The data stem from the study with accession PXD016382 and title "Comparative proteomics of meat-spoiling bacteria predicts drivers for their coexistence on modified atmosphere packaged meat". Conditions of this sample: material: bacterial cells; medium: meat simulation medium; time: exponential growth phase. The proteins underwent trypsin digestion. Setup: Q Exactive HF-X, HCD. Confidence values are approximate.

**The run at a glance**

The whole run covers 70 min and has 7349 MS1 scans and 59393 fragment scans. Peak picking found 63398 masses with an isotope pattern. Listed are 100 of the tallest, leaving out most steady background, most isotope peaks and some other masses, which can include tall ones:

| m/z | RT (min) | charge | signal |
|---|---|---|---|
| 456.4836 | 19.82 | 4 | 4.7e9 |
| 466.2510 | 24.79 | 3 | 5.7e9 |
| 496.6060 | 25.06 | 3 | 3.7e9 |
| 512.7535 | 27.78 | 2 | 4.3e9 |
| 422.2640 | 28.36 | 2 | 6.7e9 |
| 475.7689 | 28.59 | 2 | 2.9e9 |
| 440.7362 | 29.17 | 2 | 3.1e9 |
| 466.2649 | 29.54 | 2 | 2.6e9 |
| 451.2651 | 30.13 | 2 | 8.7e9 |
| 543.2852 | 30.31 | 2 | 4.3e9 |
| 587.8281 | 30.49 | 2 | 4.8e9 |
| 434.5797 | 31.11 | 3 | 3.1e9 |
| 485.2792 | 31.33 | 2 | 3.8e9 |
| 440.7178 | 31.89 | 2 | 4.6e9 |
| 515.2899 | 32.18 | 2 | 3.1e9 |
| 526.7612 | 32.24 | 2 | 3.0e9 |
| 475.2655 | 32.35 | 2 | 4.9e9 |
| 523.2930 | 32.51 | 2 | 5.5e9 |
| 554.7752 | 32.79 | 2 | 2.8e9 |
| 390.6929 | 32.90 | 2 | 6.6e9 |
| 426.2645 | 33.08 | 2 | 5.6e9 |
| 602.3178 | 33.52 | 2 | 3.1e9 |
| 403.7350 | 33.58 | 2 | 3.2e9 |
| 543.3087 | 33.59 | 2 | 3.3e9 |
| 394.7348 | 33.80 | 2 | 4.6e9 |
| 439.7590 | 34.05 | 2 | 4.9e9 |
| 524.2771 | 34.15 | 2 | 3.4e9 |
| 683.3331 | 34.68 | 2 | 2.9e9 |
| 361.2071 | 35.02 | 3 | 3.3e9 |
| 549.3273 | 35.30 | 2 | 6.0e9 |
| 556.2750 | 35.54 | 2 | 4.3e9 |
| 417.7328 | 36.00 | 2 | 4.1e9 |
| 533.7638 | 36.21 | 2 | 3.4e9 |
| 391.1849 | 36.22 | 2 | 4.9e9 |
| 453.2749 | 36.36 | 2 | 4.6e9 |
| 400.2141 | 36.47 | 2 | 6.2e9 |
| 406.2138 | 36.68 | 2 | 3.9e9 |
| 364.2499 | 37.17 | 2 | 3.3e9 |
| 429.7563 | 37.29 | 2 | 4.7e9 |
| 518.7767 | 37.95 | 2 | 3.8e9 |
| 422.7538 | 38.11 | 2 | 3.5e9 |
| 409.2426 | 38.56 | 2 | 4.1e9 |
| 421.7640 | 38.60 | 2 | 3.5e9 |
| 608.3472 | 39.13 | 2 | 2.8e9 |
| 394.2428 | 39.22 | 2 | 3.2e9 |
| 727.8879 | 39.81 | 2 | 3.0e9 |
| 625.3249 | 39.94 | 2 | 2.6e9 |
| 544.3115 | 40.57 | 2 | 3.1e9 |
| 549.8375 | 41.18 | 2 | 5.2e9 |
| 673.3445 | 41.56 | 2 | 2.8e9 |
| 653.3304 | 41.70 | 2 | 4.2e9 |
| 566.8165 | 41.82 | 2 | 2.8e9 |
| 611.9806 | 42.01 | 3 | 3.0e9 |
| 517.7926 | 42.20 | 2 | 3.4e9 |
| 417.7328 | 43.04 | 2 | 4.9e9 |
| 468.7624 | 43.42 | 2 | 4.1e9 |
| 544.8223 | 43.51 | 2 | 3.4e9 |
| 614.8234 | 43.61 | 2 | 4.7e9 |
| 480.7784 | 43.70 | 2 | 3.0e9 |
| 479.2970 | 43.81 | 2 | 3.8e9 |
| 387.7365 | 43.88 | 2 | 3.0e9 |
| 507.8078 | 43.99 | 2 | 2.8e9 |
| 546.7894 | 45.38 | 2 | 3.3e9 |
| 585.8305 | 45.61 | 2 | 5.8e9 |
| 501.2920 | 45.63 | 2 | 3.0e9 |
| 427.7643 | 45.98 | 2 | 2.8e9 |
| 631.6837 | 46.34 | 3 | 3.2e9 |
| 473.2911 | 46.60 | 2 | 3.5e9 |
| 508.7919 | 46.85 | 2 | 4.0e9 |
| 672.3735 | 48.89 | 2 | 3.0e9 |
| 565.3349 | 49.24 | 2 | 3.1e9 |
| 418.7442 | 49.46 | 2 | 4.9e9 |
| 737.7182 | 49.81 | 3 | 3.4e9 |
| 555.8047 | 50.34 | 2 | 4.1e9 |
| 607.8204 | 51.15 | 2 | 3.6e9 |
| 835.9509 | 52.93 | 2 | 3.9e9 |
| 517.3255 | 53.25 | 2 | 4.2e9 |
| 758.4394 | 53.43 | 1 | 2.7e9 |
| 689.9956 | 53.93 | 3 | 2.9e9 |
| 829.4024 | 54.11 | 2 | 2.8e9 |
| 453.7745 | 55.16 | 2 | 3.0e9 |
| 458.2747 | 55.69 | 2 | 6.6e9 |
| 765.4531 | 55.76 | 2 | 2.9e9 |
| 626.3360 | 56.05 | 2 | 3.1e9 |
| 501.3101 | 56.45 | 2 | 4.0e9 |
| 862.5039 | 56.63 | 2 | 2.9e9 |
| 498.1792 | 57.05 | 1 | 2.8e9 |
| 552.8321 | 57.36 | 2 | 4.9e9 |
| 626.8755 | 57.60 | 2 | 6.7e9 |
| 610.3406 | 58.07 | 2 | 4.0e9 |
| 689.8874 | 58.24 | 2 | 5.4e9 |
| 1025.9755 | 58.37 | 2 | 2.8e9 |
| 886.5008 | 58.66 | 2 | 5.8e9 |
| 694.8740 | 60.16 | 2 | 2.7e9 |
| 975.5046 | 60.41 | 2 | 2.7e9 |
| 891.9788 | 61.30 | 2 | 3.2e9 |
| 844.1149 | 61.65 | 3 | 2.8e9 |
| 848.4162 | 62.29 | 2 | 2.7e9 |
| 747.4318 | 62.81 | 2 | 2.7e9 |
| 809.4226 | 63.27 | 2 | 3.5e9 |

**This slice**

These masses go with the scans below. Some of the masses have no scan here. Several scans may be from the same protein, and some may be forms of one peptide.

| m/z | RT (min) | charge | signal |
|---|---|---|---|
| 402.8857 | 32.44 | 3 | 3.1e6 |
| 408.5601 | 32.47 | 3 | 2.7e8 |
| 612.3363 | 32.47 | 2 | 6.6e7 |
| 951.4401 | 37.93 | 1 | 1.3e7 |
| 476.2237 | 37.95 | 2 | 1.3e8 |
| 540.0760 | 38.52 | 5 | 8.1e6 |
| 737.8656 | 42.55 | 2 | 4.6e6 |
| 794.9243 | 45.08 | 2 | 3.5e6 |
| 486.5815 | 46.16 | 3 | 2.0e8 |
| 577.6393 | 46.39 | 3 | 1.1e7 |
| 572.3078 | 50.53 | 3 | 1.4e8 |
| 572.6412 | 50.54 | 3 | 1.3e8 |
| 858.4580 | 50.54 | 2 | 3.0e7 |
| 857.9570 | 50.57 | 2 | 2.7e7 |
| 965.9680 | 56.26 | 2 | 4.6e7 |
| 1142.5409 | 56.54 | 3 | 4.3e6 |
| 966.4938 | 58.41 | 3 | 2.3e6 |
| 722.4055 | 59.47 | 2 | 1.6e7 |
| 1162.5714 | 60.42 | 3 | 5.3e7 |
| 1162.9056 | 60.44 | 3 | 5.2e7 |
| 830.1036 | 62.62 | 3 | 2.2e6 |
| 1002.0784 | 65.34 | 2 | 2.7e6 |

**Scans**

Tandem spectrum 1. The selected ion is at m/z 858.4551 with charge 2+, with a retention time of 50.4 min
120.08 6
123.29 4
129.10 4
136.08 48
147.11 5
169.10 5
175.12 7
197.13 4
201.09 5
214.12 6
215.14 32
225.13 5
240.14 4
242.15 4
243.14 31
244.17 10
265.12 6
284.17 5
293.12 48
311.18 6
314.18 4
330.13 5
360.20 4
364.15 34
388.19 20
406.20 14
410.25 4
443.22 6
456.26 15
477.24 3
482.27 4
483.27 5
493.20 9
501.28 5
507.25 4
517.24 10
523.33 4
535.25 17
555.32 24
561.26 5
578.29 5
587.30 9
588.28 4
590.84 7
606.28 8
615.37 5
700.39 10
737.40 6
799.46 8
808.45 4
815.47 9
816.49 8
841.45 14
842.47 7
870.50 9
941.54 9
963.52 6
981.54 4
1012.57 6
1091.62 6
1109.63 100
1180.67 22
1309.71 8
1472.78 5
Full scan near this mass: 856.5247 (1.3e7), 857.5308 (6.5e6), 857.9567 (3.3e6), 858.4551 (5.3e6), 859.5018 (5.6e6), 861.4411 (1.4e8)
Assignments:
147.11 → y1
284.17 → y2
456.26 → y4
587.30 → y5
700.39 → y6
799.46 → y7
870.50 → y8
941.54 → y9
1012.57 → y10
1109.63 → y11
555.32 → y11^2+
1180.67 → y12
590.84 → y12^2+
1309.71 → y13
1472.78 → y14
243.14 → b2
406.20 → b3
535.25 → b4
606.28 → b5
129.10 → y1-18
1091.62 → y11-18
225.13 → b2-18
388.19 → b3-18
517.24 → b4-18
588.28 → b5-18
215.14 → a2
507.25 → a4
578.29 → a5
169.10 → int. AP
201.09 → int. EA
214.12 → int. AAA
240.14 → int. APA
242.15 → int. AAV
265.12 → int. YE-28
293.12 → int. YE
311.18 → int. APAA
364.15 → int. YEA
410.25 → int. PAAAV
477.24 → int. IYEA
523.33 → int. PAAAVL
136.08 → Y immonium
Best hit: EIYEAPAAAVLMTAHK with an M+1 precursor [0.99]
From: Argininosuccinate synthase (argG, A0A9Q3XSK1)

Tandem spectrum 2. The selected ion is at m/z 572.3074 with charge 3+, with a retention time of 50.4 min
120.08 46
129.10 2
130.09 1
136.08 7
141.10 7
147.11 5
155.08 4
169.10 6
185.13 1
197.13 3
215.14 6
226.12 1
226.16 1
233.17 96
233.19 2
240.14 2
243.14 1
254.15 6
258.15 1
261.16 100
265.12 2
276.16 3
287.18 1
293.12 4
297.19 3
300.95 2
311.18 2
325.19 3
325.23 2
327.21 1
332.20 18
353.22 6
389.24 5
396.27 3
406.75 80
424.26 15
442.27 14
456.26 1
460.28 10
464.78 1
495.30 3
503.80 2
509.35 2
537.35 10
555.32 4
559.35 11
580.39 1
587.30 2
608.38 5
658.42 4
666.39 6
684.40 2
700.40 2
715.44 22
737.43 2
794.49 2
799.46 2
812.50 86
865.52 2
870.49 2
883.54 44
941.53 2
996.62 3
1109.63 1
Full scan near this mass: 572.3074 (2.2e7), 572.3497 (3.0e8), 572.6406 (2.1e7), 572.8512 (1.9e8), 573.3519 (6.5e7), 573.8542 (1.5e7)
Assignments:
147.11 → y1
456.26 → y4
587.30 → y5
700.40 → y6
799.46 → y7
870.49 → y8
941.53 → y9
1109.63 → y11
555.32 → y11^2+
243.14 → b2
129.10 → y1-18
130.09 → y1-17
215.14 → a2
136.08 → Y immonium
Best hit: EIYEAPAAAVLMTAHK [0.90]
From: Argininosuccinate synthase (argG, A0A9Q3XSK1)
Apparently also in the isolation window: FLAPGVVAIEK (2+), giving b2 261.16, y2 276.16, b3 332.20, y3 389.24, y4 460.28, y5 559.35, y6 658.42, y7 715.44, y8 812.50, y9 883.54, y10 996.62

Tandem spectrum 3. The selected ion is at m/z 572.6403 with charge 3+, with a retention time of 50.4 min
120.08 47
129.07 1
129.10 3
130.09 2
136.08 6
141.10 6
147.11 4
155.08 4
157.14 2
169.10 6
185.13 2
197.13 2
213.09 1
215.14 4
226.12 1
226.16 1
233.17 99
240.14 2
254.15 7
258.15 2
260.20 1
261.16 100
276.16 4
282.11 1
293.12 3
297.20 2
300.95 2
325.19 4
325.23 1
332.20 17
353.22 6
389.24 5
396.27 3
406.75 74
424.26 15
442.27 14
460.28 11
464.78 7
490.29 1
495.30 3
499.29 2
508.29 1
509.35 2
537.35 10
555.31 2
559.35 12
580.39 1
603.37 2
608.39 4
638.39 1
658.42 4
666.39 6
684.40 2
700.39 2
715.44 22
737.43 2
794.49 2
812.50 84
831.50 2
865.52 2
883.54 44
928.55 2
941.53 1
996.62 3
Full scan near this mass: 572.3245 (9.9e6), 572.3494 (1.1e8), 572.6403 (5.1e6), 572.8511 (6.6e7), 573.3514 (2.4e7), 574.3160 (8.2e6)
Assignments:
147.11 → y1
700.39 → y6
941.53 → y9
555.31 → y11^2+
129.10 → y1-18
130.09 → y1-17
215.14 → a2
136.08 → Y immonium
Best hit: EIYEAPAAAVLMTAHK with an M+1 precursor [0.25]; alternatively another sequence or form [0.75]
From: Argininosuccinate synthase (argG, A0A9Q3XSK1), if the peptide is right

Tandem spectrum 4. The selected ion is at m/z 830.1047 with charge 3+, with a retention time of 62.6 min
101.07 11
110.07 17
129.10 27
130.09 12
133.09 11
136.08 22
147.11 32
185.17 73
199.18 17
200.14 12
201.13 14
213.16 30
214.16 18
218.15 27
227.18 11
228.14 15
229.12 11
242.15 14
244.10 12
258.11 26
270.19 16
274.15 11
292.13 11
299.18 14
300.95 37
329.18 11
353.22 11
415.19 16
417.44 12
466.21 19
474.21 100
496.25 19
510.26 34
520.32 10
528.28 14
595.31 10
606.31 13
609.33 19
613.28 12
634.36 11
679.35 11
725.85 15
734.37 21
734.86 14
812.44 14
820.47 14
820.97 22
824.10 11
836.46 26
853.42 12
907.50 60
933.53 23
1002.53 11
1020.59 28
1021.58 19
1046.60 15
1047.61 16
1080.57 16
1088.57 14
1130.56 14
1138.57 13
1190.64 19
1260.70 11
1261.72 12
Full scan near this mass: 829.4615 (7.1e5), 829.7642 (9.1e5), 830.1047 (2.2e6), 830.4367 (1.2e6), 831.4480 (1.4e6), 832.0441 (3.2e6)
Assignments:
147.11 → y1
218.15 → y2
510.26 → y4
609.33 → y5
836.46 → y7
907.50 → y8
1020.59 → y9
734.86 → b12^2+
129.10 → y1-18
130.09 → y1-17
200.14 → y2-18
201.13 → y2-17
329.18 → y3-18
725.85 → b12-18^2+
824.10 → precursor-18^3+
299.18 → int. LAN
101.07 → Q immonium
110.07 → H immonium
136.08 → Y immonium
Best hit: [+27.9949]-DVAHFKPM[+15.9949]IEQQLANLVYEAK [0.35]; alternatively another sequence or form [0.65]
From: Argininosuccinate synthase (argG, A0A9Q3XSK1), if the peptide is right

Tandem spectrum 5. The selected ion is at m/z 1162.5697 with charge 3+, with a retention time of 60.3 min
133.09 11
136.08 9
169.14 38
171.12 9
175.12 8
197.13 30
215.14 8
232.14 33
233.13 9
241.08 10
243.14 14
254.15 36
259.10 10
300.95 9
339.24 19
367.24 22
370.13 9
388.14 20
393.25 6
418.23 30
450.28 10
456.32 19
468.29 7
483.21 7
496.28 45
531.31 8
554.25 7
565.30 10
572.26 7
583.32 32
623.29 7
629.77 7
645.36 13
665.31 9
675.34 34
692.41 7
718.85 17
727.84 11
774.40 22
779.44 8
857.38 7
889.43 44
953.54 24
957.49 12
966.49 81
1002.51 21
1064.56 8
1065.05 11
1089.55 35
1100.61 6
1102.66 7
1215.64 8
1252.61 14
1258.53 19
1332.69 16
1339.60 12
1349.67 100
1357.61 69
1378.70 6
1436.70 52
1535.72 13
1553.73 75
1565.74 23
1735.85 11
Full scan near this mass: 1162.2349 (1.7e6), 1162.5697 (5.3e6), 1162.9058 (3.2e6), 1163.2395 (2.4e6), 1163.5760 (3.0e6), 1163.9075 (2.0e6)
Assignments:
175.12 → y1
232.14 → y2
418.23 → y3
531.31 → y4
645.36 → y5
774.40 → y6
889.43 → y7
1002.51 → y8
1089.55 → y9
1252.61 → y10
1349.67 → y11
675.34 → y11^2+
1436.70 → y12
718.85 → y12^2+
1565.74 → y13
1735.85 → y15
966.49 → y17^2+
1064.56 → y19^2+
259.10 → b2
388.14 → b3
572.26 → b5
1258.53 → b11
629.77 → b11^2+
1357.61 → b12
727.84 → b13^2+
1553.73 → b14
957.49 → y17-18^2+
241.08 → b2-18
370.13 → b3-18
483.21 → b4-18
554.25 → b5-18
1339.60 → b12-18
1535.72 → b14-18
169.14 → int. VP-28
171.12 → int. GL
197.13 → int. VP
215.14 → int. EI-28
243.14 → int. EI
254.15 → int. PVG
367.24 → int. PVGL
393.25 → int. VPVP
450.28 → int. PVPVG
496.28 → int. PVGLE
583.32 → int. PVGLES
136.08 → Y immonium
1065.05 → y19^2+ isotope
Best hit: EEEIAYAAEHDVPVPVGLESPYSIDENLWGR with an M+1 precursor [0.99]
From: Argininosuccinate synthase (argG, A0A9Q3XSK1)

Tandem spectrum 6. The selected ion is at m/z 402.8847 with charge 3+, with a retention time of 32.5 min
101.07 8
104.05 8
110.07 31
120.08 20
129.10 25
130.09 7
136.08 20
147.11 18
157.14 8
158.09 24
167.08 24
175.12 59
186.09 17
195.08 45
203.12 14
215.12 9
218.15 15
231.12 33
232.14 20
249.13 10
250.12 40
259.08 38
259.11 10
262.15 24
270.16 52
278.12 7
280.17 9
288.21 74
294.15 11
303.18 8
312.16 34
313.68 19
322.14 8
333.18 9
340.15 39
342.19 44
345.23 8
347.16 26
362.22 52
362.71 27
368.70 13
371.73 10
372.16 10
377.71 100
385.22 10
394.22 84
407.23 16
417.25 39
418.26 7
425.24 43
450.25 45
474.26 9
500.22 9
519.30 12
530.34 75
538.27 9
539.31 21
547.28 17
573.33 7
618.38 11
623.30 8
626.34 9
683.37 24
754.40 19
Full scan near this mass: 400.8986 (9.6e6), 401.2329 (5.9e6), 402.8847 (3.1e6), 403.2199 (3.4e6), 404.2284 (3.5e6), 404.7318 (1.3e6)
Assignments:
175.12 → y1
232.14 → y2
345.23 → y3
539.31 → y5
270.16 → y5^2+
626.34 → y6
313.68 → y6^2+
683.37 → y7
342.19 → y7^2+
754.40 → y8
377.71 → y8^2+
547.28 → y11^2+
340.15 → b3
158.09 → y1-17
215.12 → y2-17
385.22 → y4-17
333.18 → y7-18^2+
368.70 → y8-18^2+
425.24 → y9-18^2+
538.27 → y11-18^2+
322.14 → b3-18
312.16 → a3
110.07 → H immonium
Best hit: LN[-17.0265]ELAGSHGIGR [0.75]; alternatively another sequence or form [0.25]
From: Argininosuccinate synthase (argG, A0A9Q3XSK1), if the peptide is right

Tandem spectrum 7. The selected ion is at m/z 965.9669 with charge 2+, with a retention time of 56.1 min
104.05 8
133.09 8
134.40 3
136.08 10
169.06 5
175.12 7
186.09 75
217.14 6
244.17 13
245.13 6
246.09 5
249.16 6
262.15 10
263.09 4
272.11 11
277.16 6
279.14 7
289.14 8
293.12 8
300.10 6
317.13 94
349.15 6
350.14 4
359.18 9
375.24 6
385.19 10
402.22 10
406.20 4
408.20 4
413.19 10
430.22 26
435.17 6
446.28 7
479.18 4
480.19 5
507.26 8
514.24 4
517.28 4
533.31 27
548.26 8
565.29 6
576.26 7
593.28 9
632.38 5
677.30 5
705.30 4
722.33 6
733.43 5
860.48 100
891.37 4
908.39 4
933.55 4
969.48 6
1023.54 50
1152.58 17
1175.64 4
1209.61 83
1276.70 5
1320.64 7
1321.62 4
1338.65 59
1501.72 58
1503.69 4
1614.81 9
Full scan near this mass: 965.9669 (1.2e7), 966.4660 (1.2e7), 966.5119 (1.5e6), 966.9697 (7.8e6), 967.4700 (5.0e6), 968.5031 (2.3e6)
Assignments:
175.12 → y1
262.15 → y2
375.24 → y3
446.28 → y4
533.31 → y5
632.38 → y6
860.48 → y8
1023.54 → y9
1152.58 → y10
1209.61 → y11
1338.65 → y12
1501.72 → y13
1614.81 → y14
186.09 → b2
317.13 → b3
430.22 → b4
593.28 → b5
722.33 → b6
908.39 → b8
1320.64 → y12-18
1321.62 → y12-17
169.06 → b2-17
300.10 → b3-17
413.19 → b4-17
576.26 → b5-17
705.30 → b6-17
891.37 → b8-17
289.14 → a3
402.22 → a4
565.29 → a5
217.14 → int. ML-28
245.13 → int. ML
246.09 → int. NM
249.16 → int. LY-28
277.16 → int. LY
293.12 → int. YE
350.14 → int. YEG
359.18 → int. NML
406.20 → int. LYE
408.20 → int. MLY
479.18 → int. YEGE
104.05 → M immonium
136.08 → Y immonium
Best hit: ANMLYEGEYPMVSALSR [0.99]
From: Argininosuccinate synthase (argG, A0A9Q3XSK1)

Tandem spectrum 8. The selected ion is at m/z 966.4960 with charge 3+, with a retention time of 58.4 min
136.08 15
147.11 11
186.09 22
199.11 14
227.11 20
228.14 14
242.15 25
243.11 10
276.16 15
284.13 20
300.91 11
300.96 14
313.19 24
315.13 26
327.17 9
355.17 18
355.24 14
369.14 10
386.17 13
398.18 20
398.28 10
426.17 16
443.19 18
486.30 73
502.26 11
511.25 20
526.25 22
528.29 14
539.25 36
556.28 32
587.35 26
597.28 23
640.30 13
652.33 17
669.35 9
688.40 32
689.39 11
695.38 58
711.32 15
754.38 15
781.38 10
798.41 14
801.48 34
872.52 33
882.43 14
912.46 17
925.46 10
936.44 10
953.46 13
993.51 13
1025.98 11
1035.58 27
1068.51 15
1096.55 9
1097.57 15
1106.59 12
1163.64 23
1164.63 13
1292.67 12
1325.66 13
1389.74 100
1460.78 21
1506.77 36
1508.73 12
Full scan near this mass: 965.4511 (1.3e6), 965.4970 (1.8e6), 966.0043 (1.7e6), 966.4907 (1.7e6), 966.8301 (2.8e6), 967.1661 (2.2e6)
Assignments:
147.11 → y1
276.16 → y2
486.30 → y4
587.35 → y5
688.40 → y6
801.48 → y7
872.52 → y8
1035.58 → y9
1163.64 → y11
1292.67 → y12
1389.74 → y13
695.38 → y13^2+
1460.78 → y14
993.51 → y18^2+
186.09 → b2
315.13 → b3
386.17 → b4
443.19 → b5
556.28 → b6
798.41 → b8
912.46 → b9
1508.73 → b14
369.14 → b4-17
426.17 → b5-17
539.25 → b6-17
652.33 → b7-17
781.38 → b8-17
528.29 → a6
199.11 → int. TP
227.11 → int. PE
242.15 → int. AGI
243.11 → int. NQ
284.13 → int. PEG
355.17 → int. APEG
355.24 → int. AGIL
398.18 → int. NPW
526.25 → int. PWNQ
597.28 → int. PWNQA
136.08 → Y immonium
Best hit: ANEAGILENPWNQAPEGAYALTTPIEK [0.98]
From: Argininosuccinate synthase (argG, A0A9Q3XSK1)

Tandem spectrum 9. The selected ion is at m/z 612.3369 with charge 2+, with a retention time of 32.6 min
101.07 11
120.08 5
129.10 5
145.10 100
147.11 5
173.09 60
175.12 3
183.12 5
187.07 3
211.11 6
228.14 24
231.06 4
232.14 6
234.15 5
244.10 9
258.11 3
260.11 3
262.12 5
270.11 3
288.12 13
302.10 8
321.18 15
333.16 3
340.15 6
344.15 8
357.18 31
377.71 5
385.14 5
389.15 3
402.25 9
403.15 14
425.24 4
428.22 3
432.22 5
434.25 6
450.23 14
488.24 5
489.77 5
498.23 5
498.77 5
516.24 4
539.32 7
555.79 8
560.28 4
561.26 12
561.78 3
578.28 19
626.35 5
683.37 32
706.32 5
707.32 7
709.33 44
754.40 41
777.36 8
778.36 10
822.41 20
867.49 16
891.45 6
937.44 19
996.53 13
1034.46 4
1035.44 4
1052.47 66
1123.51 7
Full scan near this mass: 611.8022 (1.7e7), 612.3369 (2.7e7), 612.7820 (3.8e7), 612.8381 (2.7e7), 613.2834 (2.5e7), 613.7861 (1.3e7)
Assignments:
175.12 → y1
232.14 → y2
402.25 → y4
539.32 → y5
626.35 → y6
683.37 → y7
754.40 → y8
377.71 → y8^2+
867.49 → y9
434.25 → y9^2+
996.53 → y10
498.77 → y10^2+
555.79 → y11^2+
228.14 → b2
357.18 → b3
822.41 → b8
425.24 → y9-18^2+
489.77 → y10-18^2+
211.11 → b2-17
340.15 → b3-17
428.22 → int. NELA
Best hit: LNELAGSHGIGR [0.99]
From: Argininosuccinate synthase (argG, A0A9Q3XSK1)
Apparently also in the isolation window: TADDLMQESSK (2+), giving y1 147.11, b2 173.09, y2 234.15, b3 288.12, y3 321.18, b4 403.15, y4 450.23, b5 516.24, y5 578.28, y6 709.33, y8 937.44, y9 1052.47, y10 1123.51

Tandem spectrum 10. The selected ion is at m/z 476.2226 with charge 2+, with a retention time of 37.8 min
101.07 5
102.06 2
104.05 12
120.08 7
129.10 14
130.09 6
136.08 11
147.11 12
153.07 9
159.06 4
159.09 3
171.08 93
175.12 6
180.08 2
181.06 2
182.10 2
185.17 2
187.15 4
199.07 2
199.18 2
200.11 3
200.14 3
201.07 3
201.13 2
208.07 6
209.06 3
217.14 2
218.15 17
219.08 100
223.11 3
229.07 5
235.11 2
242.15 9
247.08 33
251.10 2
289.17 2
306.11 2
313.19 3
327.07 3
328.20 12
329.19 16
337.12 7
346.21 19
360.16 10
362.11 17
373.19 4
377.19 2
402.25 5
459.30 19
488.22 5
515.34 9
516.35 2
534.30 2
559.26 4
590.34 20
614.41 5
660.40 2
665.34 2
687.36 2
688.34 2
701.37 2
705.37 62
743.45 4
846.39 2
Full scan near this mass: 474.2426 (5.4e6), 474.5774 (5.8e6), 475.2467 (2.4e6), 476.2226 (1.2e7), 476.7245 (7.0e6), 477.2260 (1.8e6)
Assignments:
147.11 → y1
218.15 → y2
346.21 → y3
459.30 → y4
590.34 → y5
705.37 → y6
247.08 → b2
362.11 → b3
129.10 → y1-18
130.09 → y1-17
200.14 → y2-18
201.13 → y2-17
328.20 → y3-18
329.19 → y3-17
687.36 → y6-18
688.34 → y6-17
229.07 → b2-18
219.08 → a2
200.11 → int. QA
242.15 → int. IQ
313.19 → int. IQA
360.16 → int. DMI
373.19 → int. MIQ
488.22 → int. DMIQ
101.07 → Q immonium
104.05 → M immonium
Best hit: DMDMIQAK [0.99]
From: Argininosuccinate synthase (argG, A0A9Q3XSK1)

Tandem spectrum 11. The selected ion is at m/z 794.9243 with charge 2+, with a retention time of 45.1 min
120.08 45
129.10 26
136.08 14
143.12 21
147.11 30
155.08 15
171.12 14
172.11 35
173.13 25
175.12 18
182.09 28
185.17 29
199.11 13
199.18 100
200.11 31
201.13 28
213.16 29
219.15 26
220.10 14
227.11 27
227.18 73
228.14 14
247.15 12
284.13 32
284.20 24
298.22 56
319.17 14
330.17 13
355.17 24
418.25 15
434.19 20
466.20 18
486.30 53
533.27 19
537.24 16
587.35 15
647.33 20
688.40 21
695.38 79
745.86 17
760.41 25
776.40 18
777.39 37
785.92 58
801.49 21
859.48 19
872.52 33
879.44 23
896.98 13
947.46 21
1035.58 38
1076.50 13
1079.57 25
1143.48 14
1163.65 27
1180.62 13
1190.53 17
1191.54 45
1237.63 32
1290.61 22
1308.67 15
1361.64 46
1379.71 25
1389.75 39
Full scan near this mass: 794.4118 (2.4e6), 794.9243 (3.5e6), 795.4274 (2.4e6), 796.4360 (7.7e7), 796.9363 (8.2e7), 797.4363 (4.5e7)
Relative to scan 8, this peptide measures about 1308.63 Da lighter. Shared peaks include scan 8's y5, y6, y7, y8, y9, y11, y13 and y13^2+.
Assignments:
147.11 → y1
486.30 → y4
587.35 → y5
688.40 → y6
801.49 → y7
872.52 → y8
1035.58 → y9
1163.65 → y11
1389.75 → y13
695.38 → y13^2+
200.11 → b2
129.10 → y1-18
182.09 → b2-18
466.20 → b5-17
537.24 → b6-17
172.11 → a2
785.92 → precursor-18^2+
284.13 → int. PEG
355.17 → int. APEG
136.08 → Y immonium
Best hit: QAPEGAYALTTPIEK [0.99]
From: Argininosuccinate synthase (argG, A0A9Q3XSK1)

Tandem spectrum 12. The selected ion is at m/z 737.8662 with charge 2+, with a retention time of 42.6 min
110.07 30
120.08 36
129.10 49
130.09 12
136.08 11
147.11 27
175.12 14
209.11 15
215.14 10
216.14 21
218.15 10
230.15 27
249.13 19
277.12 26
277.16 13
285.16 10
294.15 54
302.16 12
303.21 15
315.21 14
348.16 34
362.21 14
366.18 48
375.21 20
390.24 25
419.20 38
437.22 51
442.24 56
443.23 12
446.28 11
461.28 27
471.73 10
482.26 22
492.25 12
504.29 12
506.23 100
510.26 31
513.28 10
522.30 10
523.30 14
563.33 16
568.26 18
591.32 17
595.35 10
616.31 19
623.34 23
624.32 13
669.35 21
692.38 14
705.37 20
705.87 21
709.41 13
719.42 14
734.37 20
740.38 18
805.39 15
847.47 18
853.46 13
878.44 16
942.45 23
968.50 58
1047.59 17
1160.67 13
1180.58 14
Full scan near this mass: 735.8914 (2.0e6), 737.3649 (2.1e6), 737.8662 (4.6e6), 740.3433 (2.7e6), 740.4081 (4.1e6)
Assignments:
147.11 → y1
294.15 → y2
506.23 → y4
805.39 → y7
942.45 → y8
471.73 → y8^2+
277.12 → b2
348.16 → b3
419.20 → b4
669.35 → b6
740.38 → b7
853.46 → b8
968.50 → b9
1180.58 → b11
129.10 → y1-18
130.09 → y1-17
230.15 → y2-64
442.24 → y4-64
878.44 → y8-64
249.13 → a2
705.37 → precursor-64^2+
437.22 → int. HALD
110.07 → H immonium
120.08 → F immonium
705.87 → precursor-64^2+ isotope
Best hit: FEAAIHALDPDM[+15.9949]K with an M+1 precursor [0.99]
From: Argininosuccinate synthase (argG, A0A9Q3XSK1)

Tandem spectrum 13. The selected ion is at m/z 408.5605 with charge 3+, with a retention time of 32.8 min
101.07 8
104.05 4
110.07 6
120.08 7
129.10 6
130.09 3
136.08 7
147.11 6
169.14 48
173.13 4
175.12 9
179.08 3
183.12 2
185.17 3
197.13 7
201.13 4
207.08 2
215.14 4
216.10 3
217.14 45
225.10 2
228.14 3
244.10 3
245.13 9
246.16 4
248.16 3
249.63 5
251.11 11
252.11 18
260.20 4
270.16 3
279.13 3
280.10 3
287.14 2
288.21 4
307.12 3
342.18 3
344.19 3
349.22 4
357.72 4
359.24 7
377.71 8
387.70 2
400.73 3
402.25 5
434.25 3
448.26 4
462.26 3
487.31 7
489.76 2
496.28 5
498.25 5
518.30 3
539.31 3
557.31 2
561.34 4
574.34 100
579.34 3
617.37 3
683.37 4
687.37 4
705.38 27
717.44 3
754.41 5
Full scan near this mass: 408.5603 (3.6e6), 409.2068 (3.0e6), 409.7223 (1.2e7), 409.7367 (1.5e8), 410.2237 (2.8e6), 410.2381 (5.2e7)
The same neutral mass as scan 9, in a different charge state and at about the same time. The peaks in common include scan 9's b2, y1, y4, y5, y7, y8, y8^2+ and y9^2+.
Assignments:
175.12 → y1
402.25 → y4
539.31 → y5
270.16 → y5^2+
683.37 → y7
754.41 → y8
377.71 → y8^2+
434.25 → y9^2+
228.14 → b2
489.76 → y10-18^2+
110.07 → H immonium
Best hit: LNELAGSHGIGR [0.90]
From: Argininosuccinate synthase (argG, A0A9Q3XSK1)

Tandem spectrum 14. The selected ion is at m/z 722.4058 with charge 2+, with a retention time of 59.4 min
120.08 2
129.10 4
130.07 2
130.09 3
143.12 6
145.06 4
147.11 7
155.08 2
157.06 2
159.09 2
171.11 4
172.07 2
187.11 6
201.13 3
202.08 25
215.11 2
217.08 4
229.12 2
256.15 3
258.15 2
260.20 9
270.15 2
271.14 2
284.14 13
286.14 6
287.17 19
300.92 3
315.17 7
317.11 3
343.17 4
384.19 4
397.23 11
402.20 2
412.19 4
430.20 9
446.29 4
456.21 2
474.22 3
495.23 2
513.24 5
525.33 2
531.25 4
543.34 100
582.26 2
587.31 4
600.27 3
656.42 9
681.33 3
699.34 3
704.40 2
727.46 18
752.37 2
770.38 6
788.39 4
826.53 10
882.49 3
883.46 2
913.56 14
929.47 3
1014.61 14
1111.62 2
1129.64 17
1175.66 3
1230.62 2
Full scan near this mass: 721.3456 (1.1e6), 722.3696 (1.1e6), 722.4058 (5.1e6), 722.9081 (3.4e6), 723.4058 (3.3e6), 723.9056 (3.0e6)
Assignments:
147.11 → y1
260.20 → y2
446.29 → y3
543.34 → y4
656.42 → y5
727.46 → y6
826.53 → y7
913.56 → y8
1014.61 → y9
1129.64 → y10
145.06 → b2
202.08 → b3
315.17 → b4
430.20 → b5
531.25 → b6
788.39 → b9
129.10 → y1-18
130.09 → y1-17
525.33 → y4-18
1111.62 → y10-18
412.19 → b5-18
513.24 → b6-18
600.27 → b7-18
699.34 → b8-18
770.38 → b9-18
883.46 → b10-18
287.17 → a4
402.20 → a5
143.12 → int. GL-28
171.11 → int. GL
187.11 → int. SV
201.13 → int. LD-28
217.08 → int. DT
229.12 → int. LD
256.15 → int. PW-28
258.15 → int. SVA
284.14 → int. PW
286.14 → int. GLD
343.17 → int. GGLD
397.23 → int. IPW
159.09 → W immonium
Best hit: SGGLDTSVAIPWLK [0.99]
From: Argininosuccinate synthase (argG, A0A9Q3XSK1)

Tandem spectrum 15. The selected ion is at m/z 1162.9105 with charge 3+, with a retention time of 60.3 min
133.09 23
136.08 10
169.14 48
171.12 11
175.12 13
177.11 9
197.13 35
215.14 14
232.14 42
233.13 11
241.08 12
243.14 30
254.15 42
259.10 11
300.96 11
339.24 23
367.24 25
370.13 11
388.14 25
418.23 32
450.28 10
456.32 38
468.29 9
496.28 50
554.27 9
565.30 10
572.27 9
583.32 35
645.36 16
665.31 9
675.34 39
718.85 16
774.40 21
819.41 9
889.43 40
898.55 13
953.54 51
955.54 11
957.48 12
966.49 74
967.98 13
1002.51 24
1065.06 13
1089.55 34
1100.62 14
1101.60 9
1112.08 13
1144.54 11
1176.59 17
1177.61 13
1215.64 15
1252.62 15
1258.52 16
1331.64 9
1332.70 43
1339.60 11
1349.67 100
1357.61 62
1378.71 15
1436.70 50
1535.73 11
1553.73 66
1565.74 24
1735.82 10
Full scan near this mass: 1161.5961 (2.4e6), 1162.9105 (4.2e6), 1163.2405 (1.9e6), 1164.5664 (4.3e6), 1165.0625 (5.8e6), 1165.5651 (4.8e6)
Assignments:
175.12 → y1
232.14 → y2
418.23 → y3
774.40 → y6
889.43 → y7
1002.51 → y8
1089.55 → y9
1252.62 → y10
1349.67 → y11
675.34 → y11^2+
1436.70 → y12
718.85 → y12^2+
1565.74 → y13
966.49 → y17^2+
259.10 → b2
388.14 → b3
572.27 → b5
1357.61 → b12
1553.73 → b14
1331.64 → y11-18
957.48 → y17-18^2+
241.08 → b2-18
370.13 → b3-18
1339.60 → b12-18
1535.73 → b14-18
169.14 → int. VP-28
171.12 → int. GL
197.13 → int. VP
215.14 → int. EI-28
243.14 → int. EI
254.15 → int. PVG
367.24 → int. PVGL
450.28 → int. PVPVG
496.28 → int. PVGLE
583.32 → int. PVGLES
136.08 → Y immonium
Best hit: EEEIAYAAEHDVPVPVGLESPYSIDENLWGR with an M+2 precursor [0.99]
From: Argininosuccinate synthase (argG, A0A9Q3XSK1)

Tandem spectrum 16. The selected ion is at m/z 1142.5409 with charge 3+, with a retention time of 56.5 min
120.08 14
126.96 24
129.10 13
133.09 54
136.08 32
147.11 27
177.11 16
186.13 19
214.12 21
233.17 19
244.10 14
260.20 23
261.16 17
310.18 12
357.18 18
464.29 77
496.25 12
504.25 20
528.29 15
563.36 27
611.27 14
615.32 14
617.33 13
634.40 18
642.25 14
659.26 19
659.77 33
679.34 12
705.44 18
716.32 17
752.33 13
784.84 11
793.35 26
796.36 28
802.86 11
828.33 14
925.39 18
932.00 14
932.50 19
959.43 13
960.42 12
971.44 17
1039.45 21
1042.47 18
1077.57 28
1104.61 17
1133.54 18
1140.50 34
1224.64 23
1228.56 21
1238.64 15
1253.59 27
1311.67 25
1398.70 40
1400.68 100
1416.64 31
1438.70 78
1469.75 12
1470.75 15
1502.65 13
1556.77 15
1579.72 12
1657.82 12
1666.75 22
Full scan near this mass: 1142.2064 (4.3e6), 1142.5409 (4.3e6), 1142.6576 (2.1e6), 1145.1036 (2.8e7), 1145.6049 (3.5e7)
Assignments:
147.11 → y1
260.20 → y2
464.29 → y4
563.36 → y5
634.40 → y6
705.44 → y7
1077.57 → y10
1224.64 → y11
1311.67 → y12
1398.70 → y13
1469.75 → y14
1556.77 → y15
1657.82 → y16
796.36 → b7
959.43 → b8
659.77 → b11^2+
716.32 → b12^2+
1502.65 → b13
129.10 → y1-18
793.35 → b14-18^2+
925.39 → b16-18^2+
120.08 → F immonium
136.08 → Y immonium
1470.75 → y14 isotope
Best hit: QSEHNSLYDEDLATYTSASSFDQEAAVGFIK with an M+2 precursor [0.99]
From: Argininosuccinate synthase (argG, A0A9Q3XSK1)

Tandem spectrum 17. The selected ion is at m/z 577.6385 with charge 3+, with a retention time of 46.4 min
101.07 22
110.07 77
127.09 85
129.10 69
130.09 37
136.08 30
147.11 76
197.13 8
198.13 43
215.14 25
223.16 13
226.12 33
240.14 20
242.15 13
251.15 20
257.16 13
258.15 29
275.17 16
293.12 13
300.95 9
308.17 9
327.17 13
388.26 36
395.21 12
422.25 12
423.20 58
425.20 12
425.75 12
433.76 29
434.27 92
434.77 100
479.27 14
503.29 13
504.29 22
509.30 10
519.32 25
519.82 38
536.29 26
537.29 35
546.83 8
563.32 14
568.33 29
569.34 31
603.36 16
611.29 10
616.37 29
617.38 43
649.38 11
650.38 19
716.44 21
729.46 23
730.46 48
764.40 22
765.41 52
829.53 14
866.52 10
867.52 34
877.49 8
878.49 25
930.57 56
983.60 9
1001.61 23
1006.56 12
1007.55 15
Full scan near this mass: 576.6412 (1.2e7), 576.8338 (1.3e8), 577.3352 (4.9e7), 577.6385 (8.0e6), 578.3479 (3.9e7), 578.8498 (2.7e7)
Assignments:
147.11 → y1
479.27 → y9^2+
563.32 → y11^2+
130.09 → y1-17
215.14 → a2
110.07 → H immonium
136.08 → Y immonium
Best hit: EIYEAPAAAVLM[+15.9949]TAHK [0.60]; alternatively another sequence or form [0.40]
From: Argininosuccinate synthase (argG, A0A9Q3XSK1), if the peptide is right

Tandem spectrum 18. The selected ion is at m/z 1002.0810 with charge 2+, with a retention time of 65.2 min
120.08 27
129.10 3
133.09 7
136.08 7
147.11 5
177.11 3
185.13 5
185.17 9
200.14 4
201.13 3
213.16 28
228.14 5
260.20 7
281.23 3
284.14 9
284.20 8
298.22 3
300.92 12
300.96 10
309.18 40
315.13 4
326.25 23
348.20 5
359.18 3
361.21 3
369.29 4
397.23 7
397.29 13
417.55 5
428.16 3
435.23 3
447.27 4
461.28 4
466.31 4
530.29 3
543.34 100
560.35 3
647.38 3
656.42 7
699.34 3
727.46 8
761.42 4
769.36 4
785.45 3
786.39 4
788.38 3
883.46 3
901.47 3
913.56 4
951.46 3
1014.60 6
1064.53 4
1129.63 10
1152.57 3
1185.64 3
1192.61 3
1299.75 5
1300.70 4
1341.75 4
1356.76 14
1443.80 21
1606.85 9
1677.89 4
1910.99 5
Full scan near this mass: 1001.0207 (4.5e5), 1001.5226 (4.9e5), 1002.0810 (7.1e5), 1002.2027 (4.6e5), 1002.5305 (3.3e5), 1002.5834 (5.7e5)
Compared with scan 14, the neutral mass is about 559.35 Da heavier. Shared peaks include that scan's y1, y2, y4, y5, y6, y8, y9 and y10. Shifted by that mass: that scan's b3 to 761.42 (b8 here).
Assignments:
147.11 → y1
260.20 → y2
543.34 → y4
656.42 → y5
727.46 → y6
913.56 → y8
1014.60 → y9
1129.63 → y10
1299.75 → y12
1356.76 → y13
1443.80 → y14
1606.85 → y15
1677.89 → y16
213.16 → b2
326.25 → b3
397.29 → b4
560.35 → b5
647.38 → b6
761.42 → b8
129.10 → y1-18
185.17 → a2
369.29 → a4
185.13 → int. LA
228.14 → int. GGL
284.14 → int. PW
284.20 → int. VLA
348.20 → int. LAY
397.23 → int. IPW
435.23 → int. LAYS
447.27 → int. VLAY
136.08 → Y immonium
Best hit: LVLAYSGGLDTSVAIPWLK [0.99]
From: Argininosuccinate synthase (argG, A0A9Q3XSK1)

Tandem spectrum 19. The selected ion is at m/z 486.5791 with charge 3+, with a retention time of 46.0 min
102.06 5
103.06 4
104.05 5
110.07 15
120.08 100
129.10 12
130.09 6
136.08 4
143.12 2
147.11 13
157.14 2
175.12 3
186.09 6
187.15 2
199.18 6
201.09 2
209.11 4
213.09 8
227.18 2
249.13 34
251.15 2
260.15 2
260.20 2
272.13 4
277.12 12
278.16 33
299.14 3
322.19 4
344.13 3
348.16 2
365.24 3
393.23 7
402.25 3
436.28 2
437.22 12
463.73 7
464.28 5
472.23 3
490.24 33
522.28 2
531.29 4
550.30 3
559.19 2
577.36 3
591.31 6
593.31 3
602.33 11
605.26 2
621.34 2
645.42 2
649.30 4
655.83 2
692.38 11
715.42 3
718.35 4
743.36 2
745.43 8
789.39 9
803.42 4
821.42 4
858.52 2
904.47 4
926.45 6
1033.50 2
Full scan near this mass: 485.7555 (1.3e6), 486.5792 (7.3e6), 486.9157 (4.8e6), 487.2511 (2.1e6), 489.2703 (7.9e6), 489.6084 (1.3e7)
Assignments:
147.11 → y1
278.16 → y2
490.24 → y4
605.26 → y5
718.35 → y6
789.39 → y7
926.45 → y8
463.73 → y8^2+
591.31 → y11^2+
655.83 → y12^2+
277.12 → b2
348.16 → b3
129.10 → y1-18
130.09 → y1-17
260.15 → y2-18
472.23 → y4-18
249.13 → a2
201.09 → int. EA
209.11 → int. HA
213.09 → int. DP
251.15 → int. IH
272.13 → int. EAA
322.19 → int. AIH
344.13 → int. PDM
393.23 → int. AAIH
437.22 → int. HALD
102.06 → E immonium
104.05 → M immonium
110.07 → H immonium
120.08 → F immonium
Best hit: FEAAIHALDPDMK [0.99]
From: Argininosuccinate synthase (argG, A0A9Q3XSK1)

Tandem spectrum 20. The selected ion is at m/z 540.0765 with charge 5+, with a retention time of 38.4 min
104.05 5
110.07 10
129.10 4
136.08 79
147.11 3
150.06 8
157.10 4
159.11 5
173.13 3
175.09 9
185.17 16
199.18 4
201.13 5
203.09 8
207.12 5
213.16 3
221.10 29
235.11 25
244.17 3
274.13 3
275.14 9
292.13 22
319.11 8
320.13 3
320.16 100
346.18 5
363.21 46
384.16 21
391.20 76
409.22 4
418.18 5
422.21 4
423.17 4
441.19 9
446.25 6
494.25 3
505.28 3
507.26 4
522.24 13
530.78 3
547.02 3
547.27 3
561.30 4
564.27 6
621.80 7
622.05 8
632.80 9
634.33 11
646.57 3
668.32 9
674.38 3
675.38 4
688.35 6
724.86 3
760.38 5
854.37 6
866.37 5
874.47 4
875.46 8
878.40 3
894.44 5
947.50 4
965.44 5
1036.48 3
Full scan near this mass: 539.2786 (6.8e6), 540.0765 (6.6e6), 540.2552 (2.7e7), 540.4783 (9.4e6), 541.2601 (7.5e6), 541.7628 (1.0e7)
Assignments:
688.35 → y6
564.27 → y11^2+
632.80 → y12^2+
422.21 → y12^3+
668.32 → y13^2+
724.86 → y14^2+
760.38 → y15^2+
507.26 → y15^3+
213.16 → b2
894.44 → y18-17^2+
185.17 → a2
110.07 → H immonium
Best hit: LVDIAHENDAVAIAHGSTGHGNDQVR [0.90]
From: Argininosuccinate synthase (argG, A0A9Q3XSK1)

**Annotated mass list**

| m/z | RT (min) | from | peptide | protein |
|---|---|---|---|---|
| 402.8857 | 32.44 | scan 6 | LN[-17.0265]ELAGSHGIGR (uncertain) | argG, if the peptide is right |
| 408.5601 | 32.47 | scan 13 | LNELAGSHGIGR | argG |
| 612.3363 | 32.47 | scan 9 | LNELAGSHGIGR | argG |
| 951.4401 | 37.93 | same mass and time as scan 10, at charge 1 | DMDMIQAK | argG |
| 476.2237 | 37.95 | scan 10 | DMDMIQAK | argG |
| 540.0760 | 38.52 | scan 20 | LVDIAHENDAVAIAHGSTGHGNDQVR | argG |
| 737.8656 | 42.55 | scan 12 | FEAAIHALDPDM[+15.9949]K with an M+1 precursor | argG |
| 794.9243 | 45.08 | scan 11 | QAPEGAYALTTPIEK | argG |
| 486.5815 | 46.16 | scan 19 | FEAAIHALDPDMK | argG |
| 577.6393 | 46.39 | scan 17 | EIYEAPAAAVLM[+15.9949]TAHK (uncertain) | argG, if the peptide is right |
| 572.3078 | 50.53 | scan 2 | EIYEAPAAAVLMTAHK | argG |
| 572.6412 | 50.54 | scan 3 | EIYEAPAAAVLMTAHK with an M+1 precursor (only a guess) | argG, if the peptide is right |
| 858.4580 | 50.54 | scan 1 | EIYEAPAAAVLMTAHK with an M+1 precursor | argG |
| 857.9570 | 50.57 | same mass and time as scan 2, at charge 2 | EIYEAPAAAVLMTAHK | argG |
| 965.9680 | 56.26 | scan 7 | ANMLYEGEYPMVSALSR | argG |
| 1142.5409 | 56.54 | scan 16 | QSEHNSLYDEDLATYTSASSFDQEAAVGFIK with an M+2 precursor | argG |
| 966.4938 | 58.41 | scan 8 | ANEAGILENPWNQAPEGAYALTTPIEK | argG |
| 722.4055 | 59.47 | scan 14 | SGGLDTSVAIPWLK | argG |
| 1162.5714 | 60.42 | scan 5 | EEEIAYAAEHDVPVPVGLESPYSIDENLWGR with an M+1 precursor | argG |
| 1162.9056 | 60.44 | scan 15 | EEEIAYAAEHDVPVPVGLESPYSIDENLWGR with an M+2 precursor | argG |
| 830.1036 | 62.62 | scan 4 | [+27.9949]-DVAHFKPM[+15.9949]IEQQLANLVYEAK (only a guess) | argG, if the peptide is right |
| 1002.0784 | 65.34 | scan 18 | LVLAYSGGLDTSVAIPWLK | argG |

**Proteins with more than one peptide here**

- Scans 1, 2, 5, 7, 8, 9, 10, 11, 12, 13, 14, 15, 16, 18, 19 and 20: 12 peptides of Argininosuccinate synthase (argG, A0A9Q3XSK1). These scans cover residues 5-23, 42-49, 78-94, 101-139, 152-209, 243-254, 269-284 and 353-383 of its 408 residues. Scans 3, 4, 6 and 17 may belong here too.